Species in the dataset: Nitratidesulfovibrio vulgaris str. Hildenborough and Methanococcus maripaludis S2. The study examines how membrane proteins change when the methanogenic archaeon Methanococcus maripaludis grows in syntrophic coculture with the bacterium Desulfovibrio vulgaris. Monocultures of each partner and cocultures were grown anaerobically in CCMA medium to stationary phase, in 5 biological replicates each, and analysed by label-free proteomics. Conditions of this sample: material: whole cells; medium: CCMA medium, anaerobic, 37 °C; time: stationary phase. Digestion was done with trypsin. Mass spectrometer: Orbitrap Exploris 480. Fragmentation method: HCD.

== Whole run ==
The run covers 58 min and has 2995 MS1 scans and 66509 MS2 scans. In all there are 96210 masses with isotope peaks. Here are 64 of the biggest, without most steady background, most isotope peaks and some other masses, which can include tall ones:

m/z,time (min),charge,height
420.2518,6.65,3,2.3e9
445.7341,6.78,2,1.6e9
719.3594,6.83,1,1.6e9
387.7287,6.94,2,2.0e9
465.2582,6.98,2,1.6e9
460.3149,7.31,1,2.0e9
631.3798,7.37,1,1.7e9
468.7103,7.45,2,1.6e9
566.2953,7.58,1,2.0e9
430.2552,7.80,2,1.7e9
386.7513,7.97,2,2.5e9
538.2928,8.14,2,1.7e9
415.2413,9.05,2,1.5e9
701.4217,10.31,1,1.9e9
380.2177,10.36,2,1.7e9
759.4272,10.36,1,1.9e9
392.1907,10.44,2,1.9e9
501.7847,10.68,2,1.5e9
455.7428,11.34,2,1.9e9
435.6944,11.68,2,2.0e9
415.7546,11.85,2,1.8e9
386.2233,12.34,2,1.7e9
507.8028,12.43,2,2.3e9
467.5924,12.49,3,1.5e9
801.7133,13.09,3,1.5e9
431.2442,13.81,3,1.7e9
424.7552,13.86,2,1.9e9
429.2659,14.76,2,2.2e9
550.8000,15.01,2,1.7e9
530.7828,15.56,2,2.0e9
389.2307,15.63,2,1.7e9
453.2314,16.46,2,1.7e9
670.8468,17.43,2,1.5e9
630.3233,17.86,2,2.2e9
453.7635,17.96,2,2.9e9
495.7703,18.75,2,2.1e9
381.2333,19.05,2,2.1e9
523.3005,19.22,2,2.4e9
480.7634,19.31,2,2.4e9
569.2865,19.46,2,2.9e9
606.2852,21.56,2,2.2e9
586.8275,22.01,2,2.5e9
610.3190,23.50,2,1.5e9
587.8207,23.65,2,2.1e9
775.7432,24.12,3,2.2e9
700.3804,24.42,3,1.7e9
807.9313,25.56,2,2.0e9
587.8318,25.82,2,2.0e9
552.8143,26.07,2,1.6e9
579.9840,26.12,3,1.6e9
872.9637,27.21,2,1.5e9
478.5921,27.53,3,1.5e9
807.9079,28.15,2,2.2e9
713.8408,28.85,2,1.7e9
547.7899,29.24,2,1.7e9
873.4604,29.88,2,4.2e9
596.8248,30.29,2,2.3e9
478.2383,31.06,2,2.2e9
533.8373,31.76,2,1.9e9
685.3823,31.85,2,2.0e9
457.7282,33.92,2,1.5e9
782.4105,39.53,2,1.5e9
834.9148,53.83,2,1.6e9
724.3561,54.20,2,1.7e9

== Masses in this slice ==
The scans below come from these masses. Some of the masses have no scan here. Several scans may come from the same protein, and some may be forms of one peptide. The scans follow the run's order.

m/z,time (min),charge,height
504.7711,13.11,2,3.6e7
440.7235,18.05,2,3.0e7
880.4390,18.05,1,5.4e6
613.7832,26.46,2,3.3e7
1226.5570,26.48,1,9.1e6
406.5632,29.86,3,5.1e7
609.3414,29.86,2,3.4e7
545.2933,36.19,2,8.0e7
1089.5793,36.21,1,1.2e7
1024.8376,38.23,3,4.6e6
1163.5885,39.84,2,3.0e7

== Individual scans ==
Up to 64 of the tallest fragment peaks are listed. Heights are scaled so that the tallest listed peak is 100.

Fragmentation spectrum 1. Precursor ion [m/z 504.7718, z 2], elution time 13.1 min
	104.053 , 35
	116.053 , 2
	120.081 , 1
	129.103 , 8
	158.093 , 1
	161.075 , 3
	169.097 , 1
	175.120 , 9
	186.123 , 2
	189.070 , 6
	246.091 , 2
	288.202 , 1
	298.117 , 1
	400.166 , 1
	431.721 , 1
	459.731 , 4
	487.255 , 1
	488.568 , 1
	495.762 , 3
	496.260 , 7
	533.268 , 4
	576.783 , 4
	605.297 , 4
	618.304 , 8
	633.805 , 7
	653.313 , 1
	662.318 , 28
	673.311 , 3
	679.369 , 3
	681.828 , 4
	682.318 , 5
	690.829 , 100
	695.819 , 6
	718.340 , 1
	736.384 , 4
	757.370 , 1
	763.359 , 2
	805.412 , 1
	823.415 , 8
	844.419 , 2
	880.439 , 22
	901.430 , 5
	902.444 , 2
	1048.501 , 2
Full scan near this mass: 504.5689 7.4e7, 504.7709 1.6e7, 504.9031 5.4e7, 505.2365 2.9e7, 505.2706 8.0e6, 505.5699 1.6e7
Suggested sequence: KGSGPMYLR, 0.99
Peaks accounted for:
	104.053 , 35 "immonium M"
	116.053 , 2 "none"
	120.081 , 1 "none"
	129.103 , 8 "none"
	158.093 , 1 "y1-NH3"
	161.075 , 3 "none"
	169.097 , 1 "b2-NH3"
	175.120 , 9 "y1"
	186.123 , 2 "b2"
	189.070 , 6 "none"
	246.091 , 2 "none"
	288.202 , 1 "y2"
	298.117 , 1 "none"
	400.166 , 1 "none"
	431.721 , 1 "y8-H2O++"
	459.731 , 4 "none"
	487.255 , 1 "none"
	488.568 , 1 "none"
	495.762 , 3 "precursor-H2O++"
	496.260 , 7 "precursor-NH3++"
	533.268 , 4 "none"
	576.783 , 4 "none"
	605.297 , 4 "none"
	618.304 , 8 "none"
	633.805 , 7 "none"
	653.313 , 1 "none"
	662.318 , 28 "none"
	673.311 , 3 "none"
	679.369 , 3 "y5"
	681.828 , 4 "none"
	682.318 , 5 "none"
	690.829 , 100 "none"
	695.819 , 6 "none"
	718.340 , 1 "none"
	736.384 , 4 "y6"
	757.370 , 1 "none"
	763.359 , 2 "none"
	805.412 , 1 "y7-H2O"
	823.415 , 8 "y7"
	844.419 , 2 "none"
	880.439 , 22 "y8"
	901.430 , 5 "none"
	902.444 , 2 "none"
	1048.501 , 2 "none"

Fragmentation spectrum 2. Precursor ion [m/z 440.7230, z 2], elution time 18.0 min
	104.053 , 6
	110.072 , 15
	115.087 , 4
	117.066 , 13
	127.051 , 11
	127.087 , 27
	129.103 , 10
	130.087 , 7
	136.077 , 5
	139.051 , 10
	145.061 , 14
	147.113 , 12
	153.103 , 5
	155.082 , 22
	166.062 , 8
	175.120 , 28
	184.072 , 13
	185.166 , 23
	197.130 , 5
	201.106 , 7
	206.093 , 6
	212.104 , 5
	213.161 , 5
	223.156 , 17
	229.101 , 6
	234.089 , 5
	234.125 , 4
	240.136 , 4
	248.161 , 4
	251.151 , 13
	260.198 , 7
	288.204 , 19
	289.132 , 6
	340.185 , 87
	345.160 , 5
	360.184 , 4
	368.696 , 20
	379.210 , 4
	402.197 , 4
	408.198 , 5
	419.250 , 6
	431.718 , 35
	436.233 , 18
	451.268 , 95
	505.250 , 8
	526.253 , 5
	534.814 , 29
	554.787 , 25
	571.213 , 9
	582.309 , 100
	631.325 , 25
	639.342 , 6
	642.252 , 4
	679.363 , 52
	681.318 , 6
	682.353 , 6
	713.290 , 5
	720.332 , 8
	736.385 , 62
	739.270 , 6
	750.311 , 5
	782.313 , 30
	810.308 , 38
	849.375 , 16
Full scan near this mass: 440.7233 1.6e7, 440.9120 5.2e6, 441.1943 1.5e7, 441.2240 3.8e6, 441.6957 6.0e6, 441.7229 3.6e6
Against scan 1, the neutral mass is about 128.10 Da lighter. The peaks in common include scan 1's y1, y2, y5 and y6.
Suggested sequence: GSGPMYLR, 0.99
Peaks accounted for:
	104.053 , 6 "immonium M"
	110.072 , 15 "none"
	115.087 , 4 "none"
	117.066 , 13 "a2"
	127.051 , 11 "b2-H2O"
	127.087 , 27 "int(GP-CO)"
	129.103 , 10 "none"
	130.087 , 7 "none"
	136.077 , 5 "immonium Y"
	139.051 , 10 "none"
	145.061 , 14 "b2"
	147.113 , 12 "none"
	153.103 , 5 "none"
	155.082 , 22 "int(GP)"
	166.062 , 8 "none"
	175.120 , 28 "y1"
	184.072 , 13 "b3-H2O"
	185.166 , 23 "none"
	197.130 , 5 "none"
	201.106 , 7 "int(PM-CO)"
	206.093 , 6 "none"
	212.104 , 5 "none"
	213.161 , 5 "none"
	223.156 , 17 "none"
	229.101 , 6 "int(PM)"
	234.089 , 5 "none"
	234.125 , 4 "none"
	240.136 , 4 "none"
	248.161 , 4 "none"
	251.151 , 13 "none"
	260.198 , 7 "none"
	288.204 , 19 "y2"
	289.132 , 6 "none"
	340.185 , 87 "y5++"
	345.160 , 5 "none"
	360.184 , 4 "y6-NH3++"
	368.696 , 20 "y6++"
	379.210 , 4 "none"
	402.197 , 4 "none"
	408.198 , 5 "int(MYL)"
	419.250 , 6 "none"
	431.718 , 35 "precursor-H2O++"
	436.233 , 18 "none"
	451.268 , 95 "y3"
	505.250 , 8 "int(PMYL)"
	526.253 , 5 "none"
	534.814 , 29 "none"
	554.787 , 25 "none"
	571.213 , 9 "none"
	582.309 , 100 "y4"
	631.325 , 25 "none"
	639.342 , 6 "none"
	642.252 , 4 "none"
	679.363 , 52 "y5"
	681.318 , 6 "none"
	682.353 , 6 "none"
	713.290 , 5 "none"
	720.332 , 8 "none"
	736.385 , 62 "y6"
	739.270 , 6 "none"
	750.311 , 5 "none"
	782.313 , 30 "none"
	810.308 , 38 "none"
	849.375 , 16 "none"

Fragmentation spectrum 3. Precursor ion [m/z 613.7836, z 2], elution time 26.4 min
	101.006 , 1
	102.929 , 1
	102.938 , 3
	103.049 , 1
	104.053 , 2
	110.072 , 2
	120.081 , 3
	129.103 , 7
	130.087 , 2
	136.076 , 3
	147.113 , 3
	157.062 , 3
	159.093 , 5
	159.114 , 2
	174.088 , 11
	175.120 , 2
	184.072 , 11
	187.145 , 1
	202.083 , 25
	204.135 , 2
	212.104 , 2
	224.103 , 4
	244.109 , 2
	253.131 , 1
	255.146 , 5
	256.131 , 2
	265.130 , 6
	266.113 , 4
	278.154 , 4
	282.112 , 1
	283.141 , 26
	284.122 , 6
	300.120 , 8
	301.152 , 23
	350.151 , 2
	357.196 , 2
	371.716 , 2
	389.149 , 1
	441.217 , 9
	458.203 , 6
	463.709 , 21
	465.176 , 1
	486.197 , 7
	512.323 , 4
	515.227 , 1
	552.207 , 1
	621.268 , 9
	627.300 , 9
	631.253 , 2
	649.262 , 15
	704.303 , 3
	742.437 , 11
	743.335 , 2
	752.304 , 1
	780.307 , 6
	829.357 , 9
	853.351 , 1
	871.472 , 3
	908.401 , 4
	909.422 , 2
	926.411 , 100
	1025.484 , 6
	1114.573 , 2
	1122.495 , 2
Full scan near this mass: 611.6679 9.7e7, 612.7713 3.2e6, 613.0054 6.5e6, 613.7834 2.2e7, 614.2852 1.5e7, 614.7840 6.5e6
Suggested sequence: NSVPSDWYMK, 0.99
Peaks accounted for:
	101.006 , 1 "none"
	102.929 , 1 "none"
	102.938 , 3 "none"
	103.049 , 1 "none"
	104.053 , 2 "immonium M"
	110.072 , 2 "none"
	120.081 , 3 "none"
	129.103 , 7 "y1-H2O"
	130.087 , 2 "y1-NH3"
	136.076 , 3 "immonium Y"
	147.113 , 3 "y1"
	157.062 , 3 "none"
	159.093 , 5 "immonium W"
	159.114 , 2 "none"
	174.088 , 11 "a2"
	175.120 , 2 "none"
	184.072 , 11 "b2-H2O"
	187.145 , 1 "none"
	202.083 , 25 "b2"
	204.135 , 2 "none"
	212.104 , 2 "none"
	224.103 , 4 "none"
	244.109 , 2 "none"
	253.131 , 1 "none"
	255.146 , 5 "none"
	256.131 , 2 "none"
	265.130 , 6 "none"
	266.113 , 4 "none"
	278.154 , 4 "y2"
	282.112 , 1 "int(PSD-H2O)"
	283.141 , 26 "b3-H2O"
	284.122 , 6 "b3-NH3"
	300.120 , 8 "int(PSD)"
	301.152 , 23 "b3"
	350.151 , 2 "int(WY)"
	357.196 , 2 "none"
	371.716 , 2 "none"
	389.149 , 1 "int(SDW)"
	441.217 , 9 "y3"
	458.203 , 6 "none"
	463.709 , 21 "y7++"
	465.176 , 1 "int(DWY)"
	486.197 , 7 "int(PSDW)"
	512.323 , 4 "none"
	515.227 , 1 "none"
	552.207 , 1 "int(SDWY)"
	621.268 , 9 "none"
	627.300 , 9 "y4"
	631.253 , 2 "none"
	649.262 , 15 "int(PSDWY)"
	704.303 , 3 "none"
	742.437 , 11 "none"
	743.335 , 2 "none"
	752.304 , 1 "none"
	780.307 , 6 "int(PSDWYM)"
	829.357 , 9 "y6"
	853.351 , 1 "none"
	871.472 , 3 "none"
	908.401 , 4 "y7-H2O"
	909.422 , 2 "none"
	926.411 , 100 "y7"
	1025.484 , 6 "y8"
	1114.573 , 2 "none"
	1122.495 , 2 "none"

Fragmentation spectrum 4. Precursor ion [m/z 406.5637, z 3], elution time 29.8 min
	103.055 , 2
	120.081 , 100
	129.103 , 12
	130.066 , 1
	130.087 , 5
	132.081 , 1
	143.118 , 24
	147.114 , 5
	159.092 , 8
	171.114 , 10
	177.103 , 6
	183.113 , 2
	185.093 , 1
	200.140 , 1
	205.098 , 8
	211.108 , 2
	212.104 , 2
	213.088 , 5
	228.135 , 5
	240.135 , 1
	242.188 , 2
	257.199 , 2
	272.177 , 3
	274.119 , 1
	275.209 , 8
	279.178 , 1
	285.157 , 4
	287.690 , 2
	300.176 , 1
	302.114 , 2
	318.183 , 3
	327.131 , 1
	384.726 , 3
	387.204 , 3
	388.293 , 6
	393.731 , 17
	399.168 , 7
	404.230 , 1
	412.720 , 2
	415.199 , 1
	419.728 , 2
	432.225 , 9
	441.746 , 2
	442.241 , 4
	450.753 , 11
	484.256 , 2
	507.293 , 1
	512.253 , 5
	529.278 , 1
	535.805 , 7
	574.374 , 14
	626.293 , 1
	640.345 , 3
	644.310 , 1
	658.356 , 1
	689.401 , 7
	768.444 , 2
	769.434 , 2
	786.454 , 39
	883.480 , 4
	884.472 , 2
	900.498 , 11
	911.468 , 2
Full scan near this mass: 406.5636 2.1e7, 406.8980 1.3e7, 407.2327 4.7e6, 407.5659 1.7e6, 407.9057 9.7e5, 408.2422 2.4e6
Suggested sequence: FGLNPDWLKK, 0.99
Peaks accounted for:
	103.055 , 2 "none"
	120.081 , 100 "immonium F"
	129.103 , 12 "y1-H2O"
	130.066 , 1 "none"
	130.087 , 5 "y1-NH3"
	132.081 , 1 "none"
	143.118 , 24 "int(GL-CO)"
	147.114 , 5 "y1"
	159.092 , 8 "immonium W"
	171.114 , 10 "int(GL)"
	177.103 , 6 "a2"
	183.113 , 2 "none"
	185.093 , 1 "int(PD-CO)"
	200.140 , 1 "int(LN-CO)"
	205.098 , 8 "b2"
	211.108 , 2 "none"
	212.104 , 2 "int(NP)"
	213.088 , 5 "int(PD)"
	228.135 , 5 "int(LN)"
	240.135 , 1 "none"
	242.188 , 2 "int(LK)"
	257.199 , 2 "y2-H2O"
	272.177 , 3 "none"
	274.119 , 1 "int(DW-CO)"
	275.209 , 8 "y2"
	279.178 , 1 "y4-NH3++"
	285.157 , 4 "int(GLN)"
	287.690 , 2 "y4++"
	300.176 , 1 "b3-H2O"
	302.114 , 2 "int(DW)"
	318.183 , 3 "b3"
	327.131 , 1 "int(NPD)"
	384.726 , 3 "y6-H2O++"
	387.204 , 3 "none"
	388.293 , 6 "y3"
	393.731 , 17 "y6++"
	399.168 , 7 "int(PDW)"
	404.230 , 1 "a4"
	412.720 , 2 "none"
	415.199 , 1 "b4-NH3"
	419.728 , 2 "none"
	432.225 , 9 "b4"
	441.746 , 2 "y7-H2O++"
	442.241 , 4 "y7-NH3++"
	450.753 , 11 "y7++"
	484.256 , 2 "none"
	507.293 , 1 "y8++"
	512.253 , 5 "b5-NH3"
	529.278 , 1 "b5"
	535.805 , 7 "y9++"
	574.374 , 14 "y4"
	626.293 , 1 "b6-H2O"
	640.345 , 3 "int(PDWLK)"
	644.310 , 1 "b6"
	658.356 , 1 "none"
	689.401 , 7 "y5"
	768.444 , 2 "y6-H2O"
	769.434 , 2 "y6-NH3"
	786.454 , 39 "y6"
	883.480 , 4 "none"
	884.472 , 2 "none"
	900.498 , 11 "y7"
	911.468 , 2 "none"

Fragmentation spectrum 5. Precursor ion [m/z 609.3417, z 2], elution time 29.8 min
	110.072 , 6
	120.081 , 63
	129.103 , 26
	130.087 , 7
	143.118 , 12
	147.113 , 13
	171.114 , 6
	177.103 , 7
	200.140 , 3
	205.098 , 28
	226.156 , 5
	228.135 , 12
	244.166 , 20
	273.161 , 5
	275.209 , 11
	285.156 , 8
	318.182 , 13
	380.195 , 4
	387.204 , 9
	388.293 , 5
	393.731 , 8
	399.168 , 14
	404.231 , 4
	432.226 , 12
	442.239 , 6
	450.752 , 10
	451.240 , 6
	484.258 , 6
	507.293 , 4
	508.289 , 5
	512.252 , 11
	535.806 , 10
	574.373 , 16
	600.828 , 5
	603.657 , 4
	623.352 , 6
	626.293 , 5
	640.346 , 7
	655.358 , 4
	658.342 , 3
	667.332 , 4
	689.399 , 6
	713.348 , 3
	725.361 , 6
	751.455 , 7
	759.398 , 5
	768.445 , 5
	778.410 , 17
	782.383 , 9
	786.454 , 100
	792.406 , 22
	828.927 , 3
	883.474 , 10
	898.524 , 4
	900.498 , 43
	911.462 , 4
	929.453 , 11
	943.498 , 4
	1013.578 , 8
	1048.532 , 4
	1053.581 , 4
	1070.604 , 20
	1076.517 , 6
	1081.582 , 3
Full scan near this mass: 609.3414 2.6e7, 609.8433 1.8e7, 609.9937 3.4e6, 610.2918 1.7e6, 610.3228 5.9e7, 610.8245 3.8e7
Same neutral mass as scan 4, at another charge and at about the same time. Recurring here: that scan's y4, y5, y6, y6++, y7, y7++, y8++ and y9++.
Suggested sequence: FGLNPDWLKK, 0.99
Peaks accounted for:
	110.072 , 6 "none"
	120.081 , 63 "immonium F"
	129.103 , 26 "y1-H2O"
	130.087 , 7 "y1-NH3"
	143.118 , 12 "int(GL-CO)"
	147.113 , 13 "y1"
	171.114 , 6 "int(GL)"
	177.103 , 7 "a2"
	200.140 , 3 "int(LN-CO)"
	205.098 , 28 "b2"
	226.156 , 5 "none"
	228.135 , 12 "int(LN)"
	244.166 , 20 "none"
	273.161 , 5 "none"
	275.209 , 11 "y2"
	285.156 , 8 "int(GLN)"
	318.182 , 13 "b3"
	380.195 , 4 "none"
	387.204 , 9 "none"
	388.293 , 5 "y3"
	393.731 , 8 "y6++"
	399.168 , 14 "int(PDW)"
	404.231 , 4 "a4"
	432.226 , 12 "b4"
	442.239 , 6 "y7-NH3++"
	450.752 , 10 "y7++"
	451.240 , 6 "none"
	484.258 , 6 "none"
	507.293 , 4 "y8++"
	508.289 , 5 "none"
	512.252 , 11 "b5-NH3"
	535.806 , 10 "y9++"
	574.373 , 16 "y4"
	600.828 , 5 "precursor-NH3++"
	603.657 , 4 "none"
	623.352 , 6 "none"
	626.293 , 5 "b6-H2O"
	640.346 , 7 "int(PDWLK)"
	655.358 , 4 "none"
	658.342 , 3 "none"
	667.332 , 4 "none"
	689.399 , 6 "y5"
	713.348 , 3 "none"
	725.361 , 6 "none"
	751.455 , 7 "none"
	759.398 , 5 "none"
	768.445 , 5 "y6-H2O"
	778.410 , 17 "none"
	782.383 , 9 "none"
	786.454 , 100 "y6"
	792.406 , 22 "none"
	828.927 , 3 "none"
	883.474 , 10 "y7-NH3"
	898.524 , 4 "none"
	900.498 , 43 "y7"
	911.462 , 4 "none"
	929.453 , 11 "none"
	943.498 , 4 "none"
	1013.578 , 8 "y8"
	1048.532 , 4 "none"
	1053.581 , 4 "y9-NH3"
	1070.604 , 20 "y9"
	1076.517 , 6 "none"
	1081.582 , 3 "none"

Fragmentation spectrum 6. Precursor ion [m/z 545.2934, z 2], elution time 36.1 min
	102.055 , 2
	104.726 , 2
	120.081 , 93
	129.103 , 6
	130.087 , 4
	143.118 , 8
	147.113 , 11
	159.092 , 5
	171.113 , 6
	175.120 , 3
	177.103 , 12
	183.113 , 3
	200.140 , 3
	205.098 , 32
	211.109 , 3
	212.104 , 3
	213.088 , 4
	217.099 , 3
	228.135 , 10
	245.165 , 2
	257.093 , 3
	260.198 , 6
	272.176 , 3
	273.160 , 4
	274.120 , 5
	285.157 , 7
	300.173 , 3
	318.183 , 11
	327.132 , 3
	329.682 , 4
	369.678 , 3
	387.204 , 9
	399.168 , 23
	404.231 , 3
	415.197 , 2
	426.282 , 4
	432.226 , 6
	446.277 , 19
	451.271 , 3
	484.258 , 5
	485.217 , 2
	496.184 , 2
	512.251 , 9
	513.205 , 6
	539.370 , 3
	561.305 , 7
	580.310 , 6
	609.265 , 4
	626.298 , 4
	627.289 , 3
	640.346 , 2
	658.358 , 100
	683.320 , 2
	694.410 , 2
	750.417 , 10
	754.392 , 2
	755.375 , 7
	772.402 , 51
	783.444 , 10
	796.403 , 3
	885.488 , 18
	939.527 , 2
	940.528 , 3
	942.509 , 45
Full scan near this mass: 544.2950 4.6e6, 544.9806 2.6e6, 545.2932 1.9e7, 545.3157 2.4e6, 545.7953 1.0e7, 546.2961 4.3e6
Against scan 5, this peptide measures about 128.10 Da lighter. Shared peaks include that scan's b2, b3, b4 and y1. Moved by the same mass, divided by the ion's charge: that scan's y3 to 260.198 (y2 here), y4 to 446.277 (y3 here), y5 to 561.305 (y4 here), y6 to 658.358 (y5 here), y6++ to 329.682 (y5++ here).
Suggested sequence: FGLNPDWLK, 0.99
Peaks accounted for:
	102.055 , 2 "none"
	104.726 , 2 "none"
	120.081 , 93 "immonium F"
	129.103 , 6 "y1-H2O"
	130.087 , 4 "y1-NH3"
	143.118 , 8 "int(GL-CO)"
	147.113 , 11 "y1"
	159.092 , 5 "immonium W"
	171.113 , 6 "int(GL)"
	175.120 , 3 "none"
	177.103 , 12 "a2"
	183.113 , 3 "none"
	200.140 , 3 "int(LN-CO)"
	205.098 , 32 "b2"
	211.109 , 3 "none"
	212.104 , 3 "int(NP)"
	213.088 , 4 "int(PD)"
	217.099 , 3 "none"
	228.135 , 10 "int(LN)"
	245.165 , 2 "none"
	257.093 , 3 "none"
	260.198 , 6 "y2"
	272.176 , 3 "none"
	273.160 , 4 "none"
	274.120 , 5 "none"
	285.157 , 7 "int(GLN)"
	300.173 , 3 "b3-H2O"
	318.183 , 11 "b3"
	327.132 , 3 "int(NPD)"
	329.682 , 4 "y5++"
	369.678 , 3 "none"
	387.204 , 9 "none"
	399.168 , 23 "int(PDW)"
	404.231 , 3 "a4"
	415.197 , 2 "b4-NH3"
	426.282 , 4 "none"
	432.226 , 6 "b4"
	446.277 , 19 "y3"
	451.271 , 3 "none"
	484.258 , 5 "none"
	485.217 , 2 "none"
	496.184 , 2 "none"
	512.251 , 9 "b5-NH3"
	513.205 , 6 "none"
	539.370 , 3 "none"
	561.305 , 7 "y4"
	580.310 , 6 "none"
	609.265 , 4 "none"
	626.298 , 4 "b6-H2O"
	627.289 , 3 "none"
	640.346 , 2 "y5-H2O"
	658.358 , 100 "y5"
	683.320 , 2 "none"
	694.410 , 2 "none"
	750.417 , 10 "none"
	754.392 , 2 "y6-H2O"
	755.375 , 7 "y6-NH3"
	772.402 , 51 "y6"
	783.444 , 10 "none"
	796.403 , 3 "none"
	885.488 , 18 "y7"
	939.527 , 2 "none"
	940.528 , 3 "none"
	942.509 , 45 "y8"

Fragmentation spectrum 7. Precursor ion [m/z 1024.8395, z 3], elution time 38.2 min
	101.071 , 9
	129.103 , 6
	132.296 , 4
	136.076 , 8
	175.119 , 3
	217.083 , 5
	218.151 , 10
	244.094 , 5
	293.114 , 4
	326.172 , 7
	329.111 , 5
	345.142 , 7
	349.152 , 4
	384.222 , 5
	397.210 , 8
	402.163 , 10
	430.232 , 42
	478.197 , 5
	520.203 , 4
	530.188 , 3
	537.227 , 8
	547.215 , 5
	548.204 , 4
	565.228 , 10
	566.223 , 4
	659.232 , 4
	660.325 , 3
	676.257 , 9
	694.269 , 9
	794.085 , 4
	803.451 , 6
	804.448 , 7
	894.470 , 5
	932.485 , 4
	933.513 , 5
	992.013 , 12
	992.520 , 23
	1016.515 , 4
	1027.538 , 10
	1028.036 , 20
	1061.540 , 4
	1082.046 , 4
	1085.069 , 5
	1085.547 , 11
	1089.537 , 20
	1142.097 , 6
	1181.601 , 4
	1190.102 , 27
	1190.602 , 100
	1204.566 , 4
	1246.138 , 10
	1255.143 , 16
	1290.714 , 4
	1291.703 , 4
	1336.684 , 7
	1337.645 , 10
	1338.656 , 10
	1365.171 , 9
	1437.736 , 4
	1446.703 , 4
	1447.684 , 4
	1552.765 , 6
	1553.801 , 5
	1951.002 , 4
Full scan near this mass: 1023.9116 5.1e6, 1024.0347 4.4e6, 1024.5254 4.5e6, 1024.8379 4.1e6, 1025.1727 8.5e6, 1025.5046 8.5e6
Suggested sequence: TDQGYEPLDAPVAGLVLEDPARYGDPDAK, 0.90
Peaks accounted for:
	101.071 , 9 "immonium Q"
	129.103 , 6 "y1-H2O"
	132.296 , 4 "none"
	136.076 , 8 "immonium Y"
	175.119 , 3 "none"
	217.083 , 5 "b2"
	218.151 , 10 "y2"
	244.094 , 5 "none"
	293.114 , 4 "none"
	326.172 , 7 "int(PLD)"
	329.111 , 5 "none"
	345.142 , 7 "b3"
	349.152 , 4 "int(QGY)"
	384.222 , 5 "none"
	397.210 , 8 "int(PLDA)"
	402.163 , 10 "b4"
	430.232 , 42 "y4"
	478.197 , 5 "int(QGYE)"
	520.203 , 4 "none"
	530.188 , 3 "none"
	537.227 , 8 "none"
	547.215 , 5 "b5-H2O"
	548.204 , 4 "b5-NH3"
	565.228 , 10 "b5"
	566.223 , 4 "none"
	659.232 , 4 "none"
	660.325 , 3 "none"
	676.257 , 9 "b6-H2O"
	694.269 , 9 "b6"
	794.085 , 4 "none"
	803.451 , 6 "none"
	804.448 , 7 "none"
	894.470 , 5 "none"
	932.485 , 4 "none"
	933.513 , 5 "none"
	992.013 , 12 "y19++"
	992.520 , 23 "y19++ isotope"
	1016.515 , 4 "none"
	1027.538 , 10 "y20++"
	1028.036 , 20 "y20++ isotope"
	1061.540 , 4 "none"
	1082.046 , 4 "none"
	1085.069 , 5 "none"
	1085.547 , 11 "none"
	1089.537 , 20 "y10"
	1142.097 , 6 "none"
	1181.601 , 4 "y23-NH3++"
	1190.102 , 27 "none"
	1190.602 , 100 "none"
	1204.566 , 4 "y11"
	1246.138 , 10 "y24-NH3++"
	1255.143 , 16 "none"
	1290.714 , 4 "none"
	1291.703 , 4 "none"
	1336.684 , 7 "none"
	1337.645 , 10 "none"
	1338.656 , 10 "none"
	1365.171 , 9 "none"
	1437.736 , 4 "none"
	1446.703 , 4 "y13"
	1447.684 , 4 "none"
	1552.765 , 6 "none"
	1553.801 , 5 "none"
	1951.002 , 4 "none"

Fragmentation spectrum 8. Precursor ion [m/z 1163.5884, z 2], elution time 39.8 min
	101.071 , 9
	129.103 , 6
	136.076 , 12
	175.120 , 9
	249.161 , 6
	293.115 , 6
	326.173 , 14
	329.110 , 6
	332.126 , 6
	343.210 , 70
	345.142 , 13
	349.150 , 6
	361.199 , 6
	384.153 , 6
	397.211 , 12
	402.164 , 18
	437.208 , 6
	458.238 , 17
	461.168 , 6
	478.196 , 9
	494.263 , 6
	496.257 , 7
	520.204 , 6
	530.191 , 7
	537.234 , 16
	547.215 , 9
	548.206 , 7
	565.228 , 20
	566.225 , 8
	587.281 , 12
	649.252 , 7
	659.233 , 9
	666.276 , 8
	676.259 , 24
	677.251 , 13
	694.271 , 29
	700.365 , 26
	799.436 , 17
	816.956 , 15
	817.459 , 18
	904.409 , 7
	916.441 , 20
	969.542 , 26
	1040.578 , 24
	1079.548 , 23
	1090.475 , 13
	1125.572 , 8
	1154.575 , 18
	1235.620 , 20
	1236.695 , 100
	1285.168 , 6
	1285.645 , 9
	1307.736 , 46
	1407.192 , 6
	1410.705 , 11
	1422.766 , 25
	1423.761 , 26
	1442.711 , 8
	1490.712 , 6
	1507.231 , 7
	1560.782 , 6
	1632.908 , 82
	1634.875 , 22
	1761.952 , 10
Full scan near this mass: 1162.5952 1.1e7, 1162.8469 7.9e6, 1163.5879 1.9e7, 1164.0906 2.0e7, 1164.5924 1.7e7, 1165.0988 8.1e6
Compared with scan 7, this peptide measures about 746.33 Da lighter. The peaks in common include that scan's b3, b4, b5 and b6. Moved by the same mass: scan 7's y10 to 343.210 (y3 here), y11 to 458.238 (y4 here), y13 to 700.365 (y6 here).
Suggested sequence: TDQGYEPLDAPVAGLVLEDPAR, 0.99
Peaks accounted for:
	101.071 , 9 "immonium Q"
	129.103 , 6 "none"
	136.076 , 12 "immonium Y"
	175.120 , 9 "y1"
	249.161 , 6 "none"
	293.115 , 6 "int(YE)"
	326.173 , 14 "int(PLD)"
	329.110 , 6 "none"
	332.126 , 6 "none"
	343.210 , 70 "y3"
	345.142 , 13 "b3"
	349.150 , 6 "int(QGY)"
	361.199 , 6 "none"
	384.153 , 6 "b4-H2O"
	397.211 , 12 "int(PLDA)"
	402.164 , 18 "b4"
	437.208 , 6 "none"
	458.238 , 17 "y4"
	461.168 , 6 "none"
	478.196 , 9 "int(QGYE)"
	494.263 , 6 "int(PLDAP)"
	496.257 , 7 "none"
	520.204 , 6 "none"
	530.191 , 7 "none"
	537.234 , 16 "a5"
	547.215 , 9 "b5-H2O"
	548.206 , 7 "b5-NH3"
	565.228 , 20 "b5"
	566.225 , 8 "none"
	587.281 , 12 "y5"
	649.252 , 7 "none"
	659.233 , 9 "none"
	666.276 , 8 "a6"
	676.259 , 24 "b6-H2O"
	677.251 , 13 "b6-NH3"
	694.271 , 29 "b6"
	700.365 , 26 "y6"
	799.436 , 17 "y7"
	816.956 , 15 "y16++"
	817.459 , 18 "y16++ isotope"
	904.409 , 7 "b8"
	916.441 , 20 "none"
	969.542 , 26 "y9"
	1040.578 , 24 "y10"
	1079.548 , 23 "none"
	1090.475 , 13 "b10"
	1125.572 , 8 "none"
	1154.575 , 18 "precursor-H2O++"
	1235.620 , 20 "none"
	1236.695 , 100 "y12"
	1285.168 , 6 "none"
	1285.645 , 9 "none"
	1307.736 , 46 "y13"
	1407.192 , 6 "none"
	1410.705 , 11 "none"
	1422.766 , 25 "y14"
	1423.761 , 26 "y14 isotope"
	1442.711 , 8 "none"
	1490.712 , 6 "none"
	1507.231 , 7 "none"
	1560.782 , 6 "none"
	1632.908 , 82 "y16"
	1634.875 , 22 "none"
	1761.952 , 10 "y17"

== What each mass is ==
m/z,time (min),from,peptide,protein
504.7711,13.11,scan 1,KGSGPMYLR,"DNA-binding protein, putative (Q72E96)"
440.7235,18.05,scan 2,GSGPMYLR,"DNA-binding protein, putative (Q72E96)"
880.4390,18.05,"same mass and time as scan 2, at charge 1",GSGPMYLR,"DNA-binding protein, putative (Q72E96)"
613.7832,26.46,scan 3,NSVPSDWYMK,"DNA-binding protein, putative (Q72E96)"
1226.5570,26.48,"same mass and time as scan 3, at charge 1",NSVPSDWYMK,"DNA-binding protein, putative (Q72E96)"
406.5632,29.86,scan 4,FGLNPDWLKK,"DNA-binding protein, putative (Q72E96)"
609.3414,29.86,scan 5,FGLNPDWLKK,"DNA-binding protein, putative (Q72E96)"
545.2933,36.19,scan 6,FGLNPDWLK,"DNA-binding protein, putative (Q72E96)"
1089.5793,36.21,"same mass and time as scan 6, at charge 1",FGLNPDWLK,"DNA-binding protein, putative (Q72E96)"
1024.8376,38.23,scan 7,TDQGYEPLDAPVAGLVLEDPARYGDPDAK,"DNA-binding protein, putative (Q72E96)"
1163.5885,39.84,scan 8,TDQGYEPLDAPVAGLVLEDPAR,"DNA-binding protein, putative (Q72E96)"

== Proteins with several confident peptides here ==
- Scans 1, 2, 3, 4, 5, 6, 7 and 8: 7 peptides of DNA-binding protein, putative (DVU_0682, Q72E96, Nitratidesulfovibrio vulgaris). These scans cover residues 71-80 and 85-131 of its 262 residues.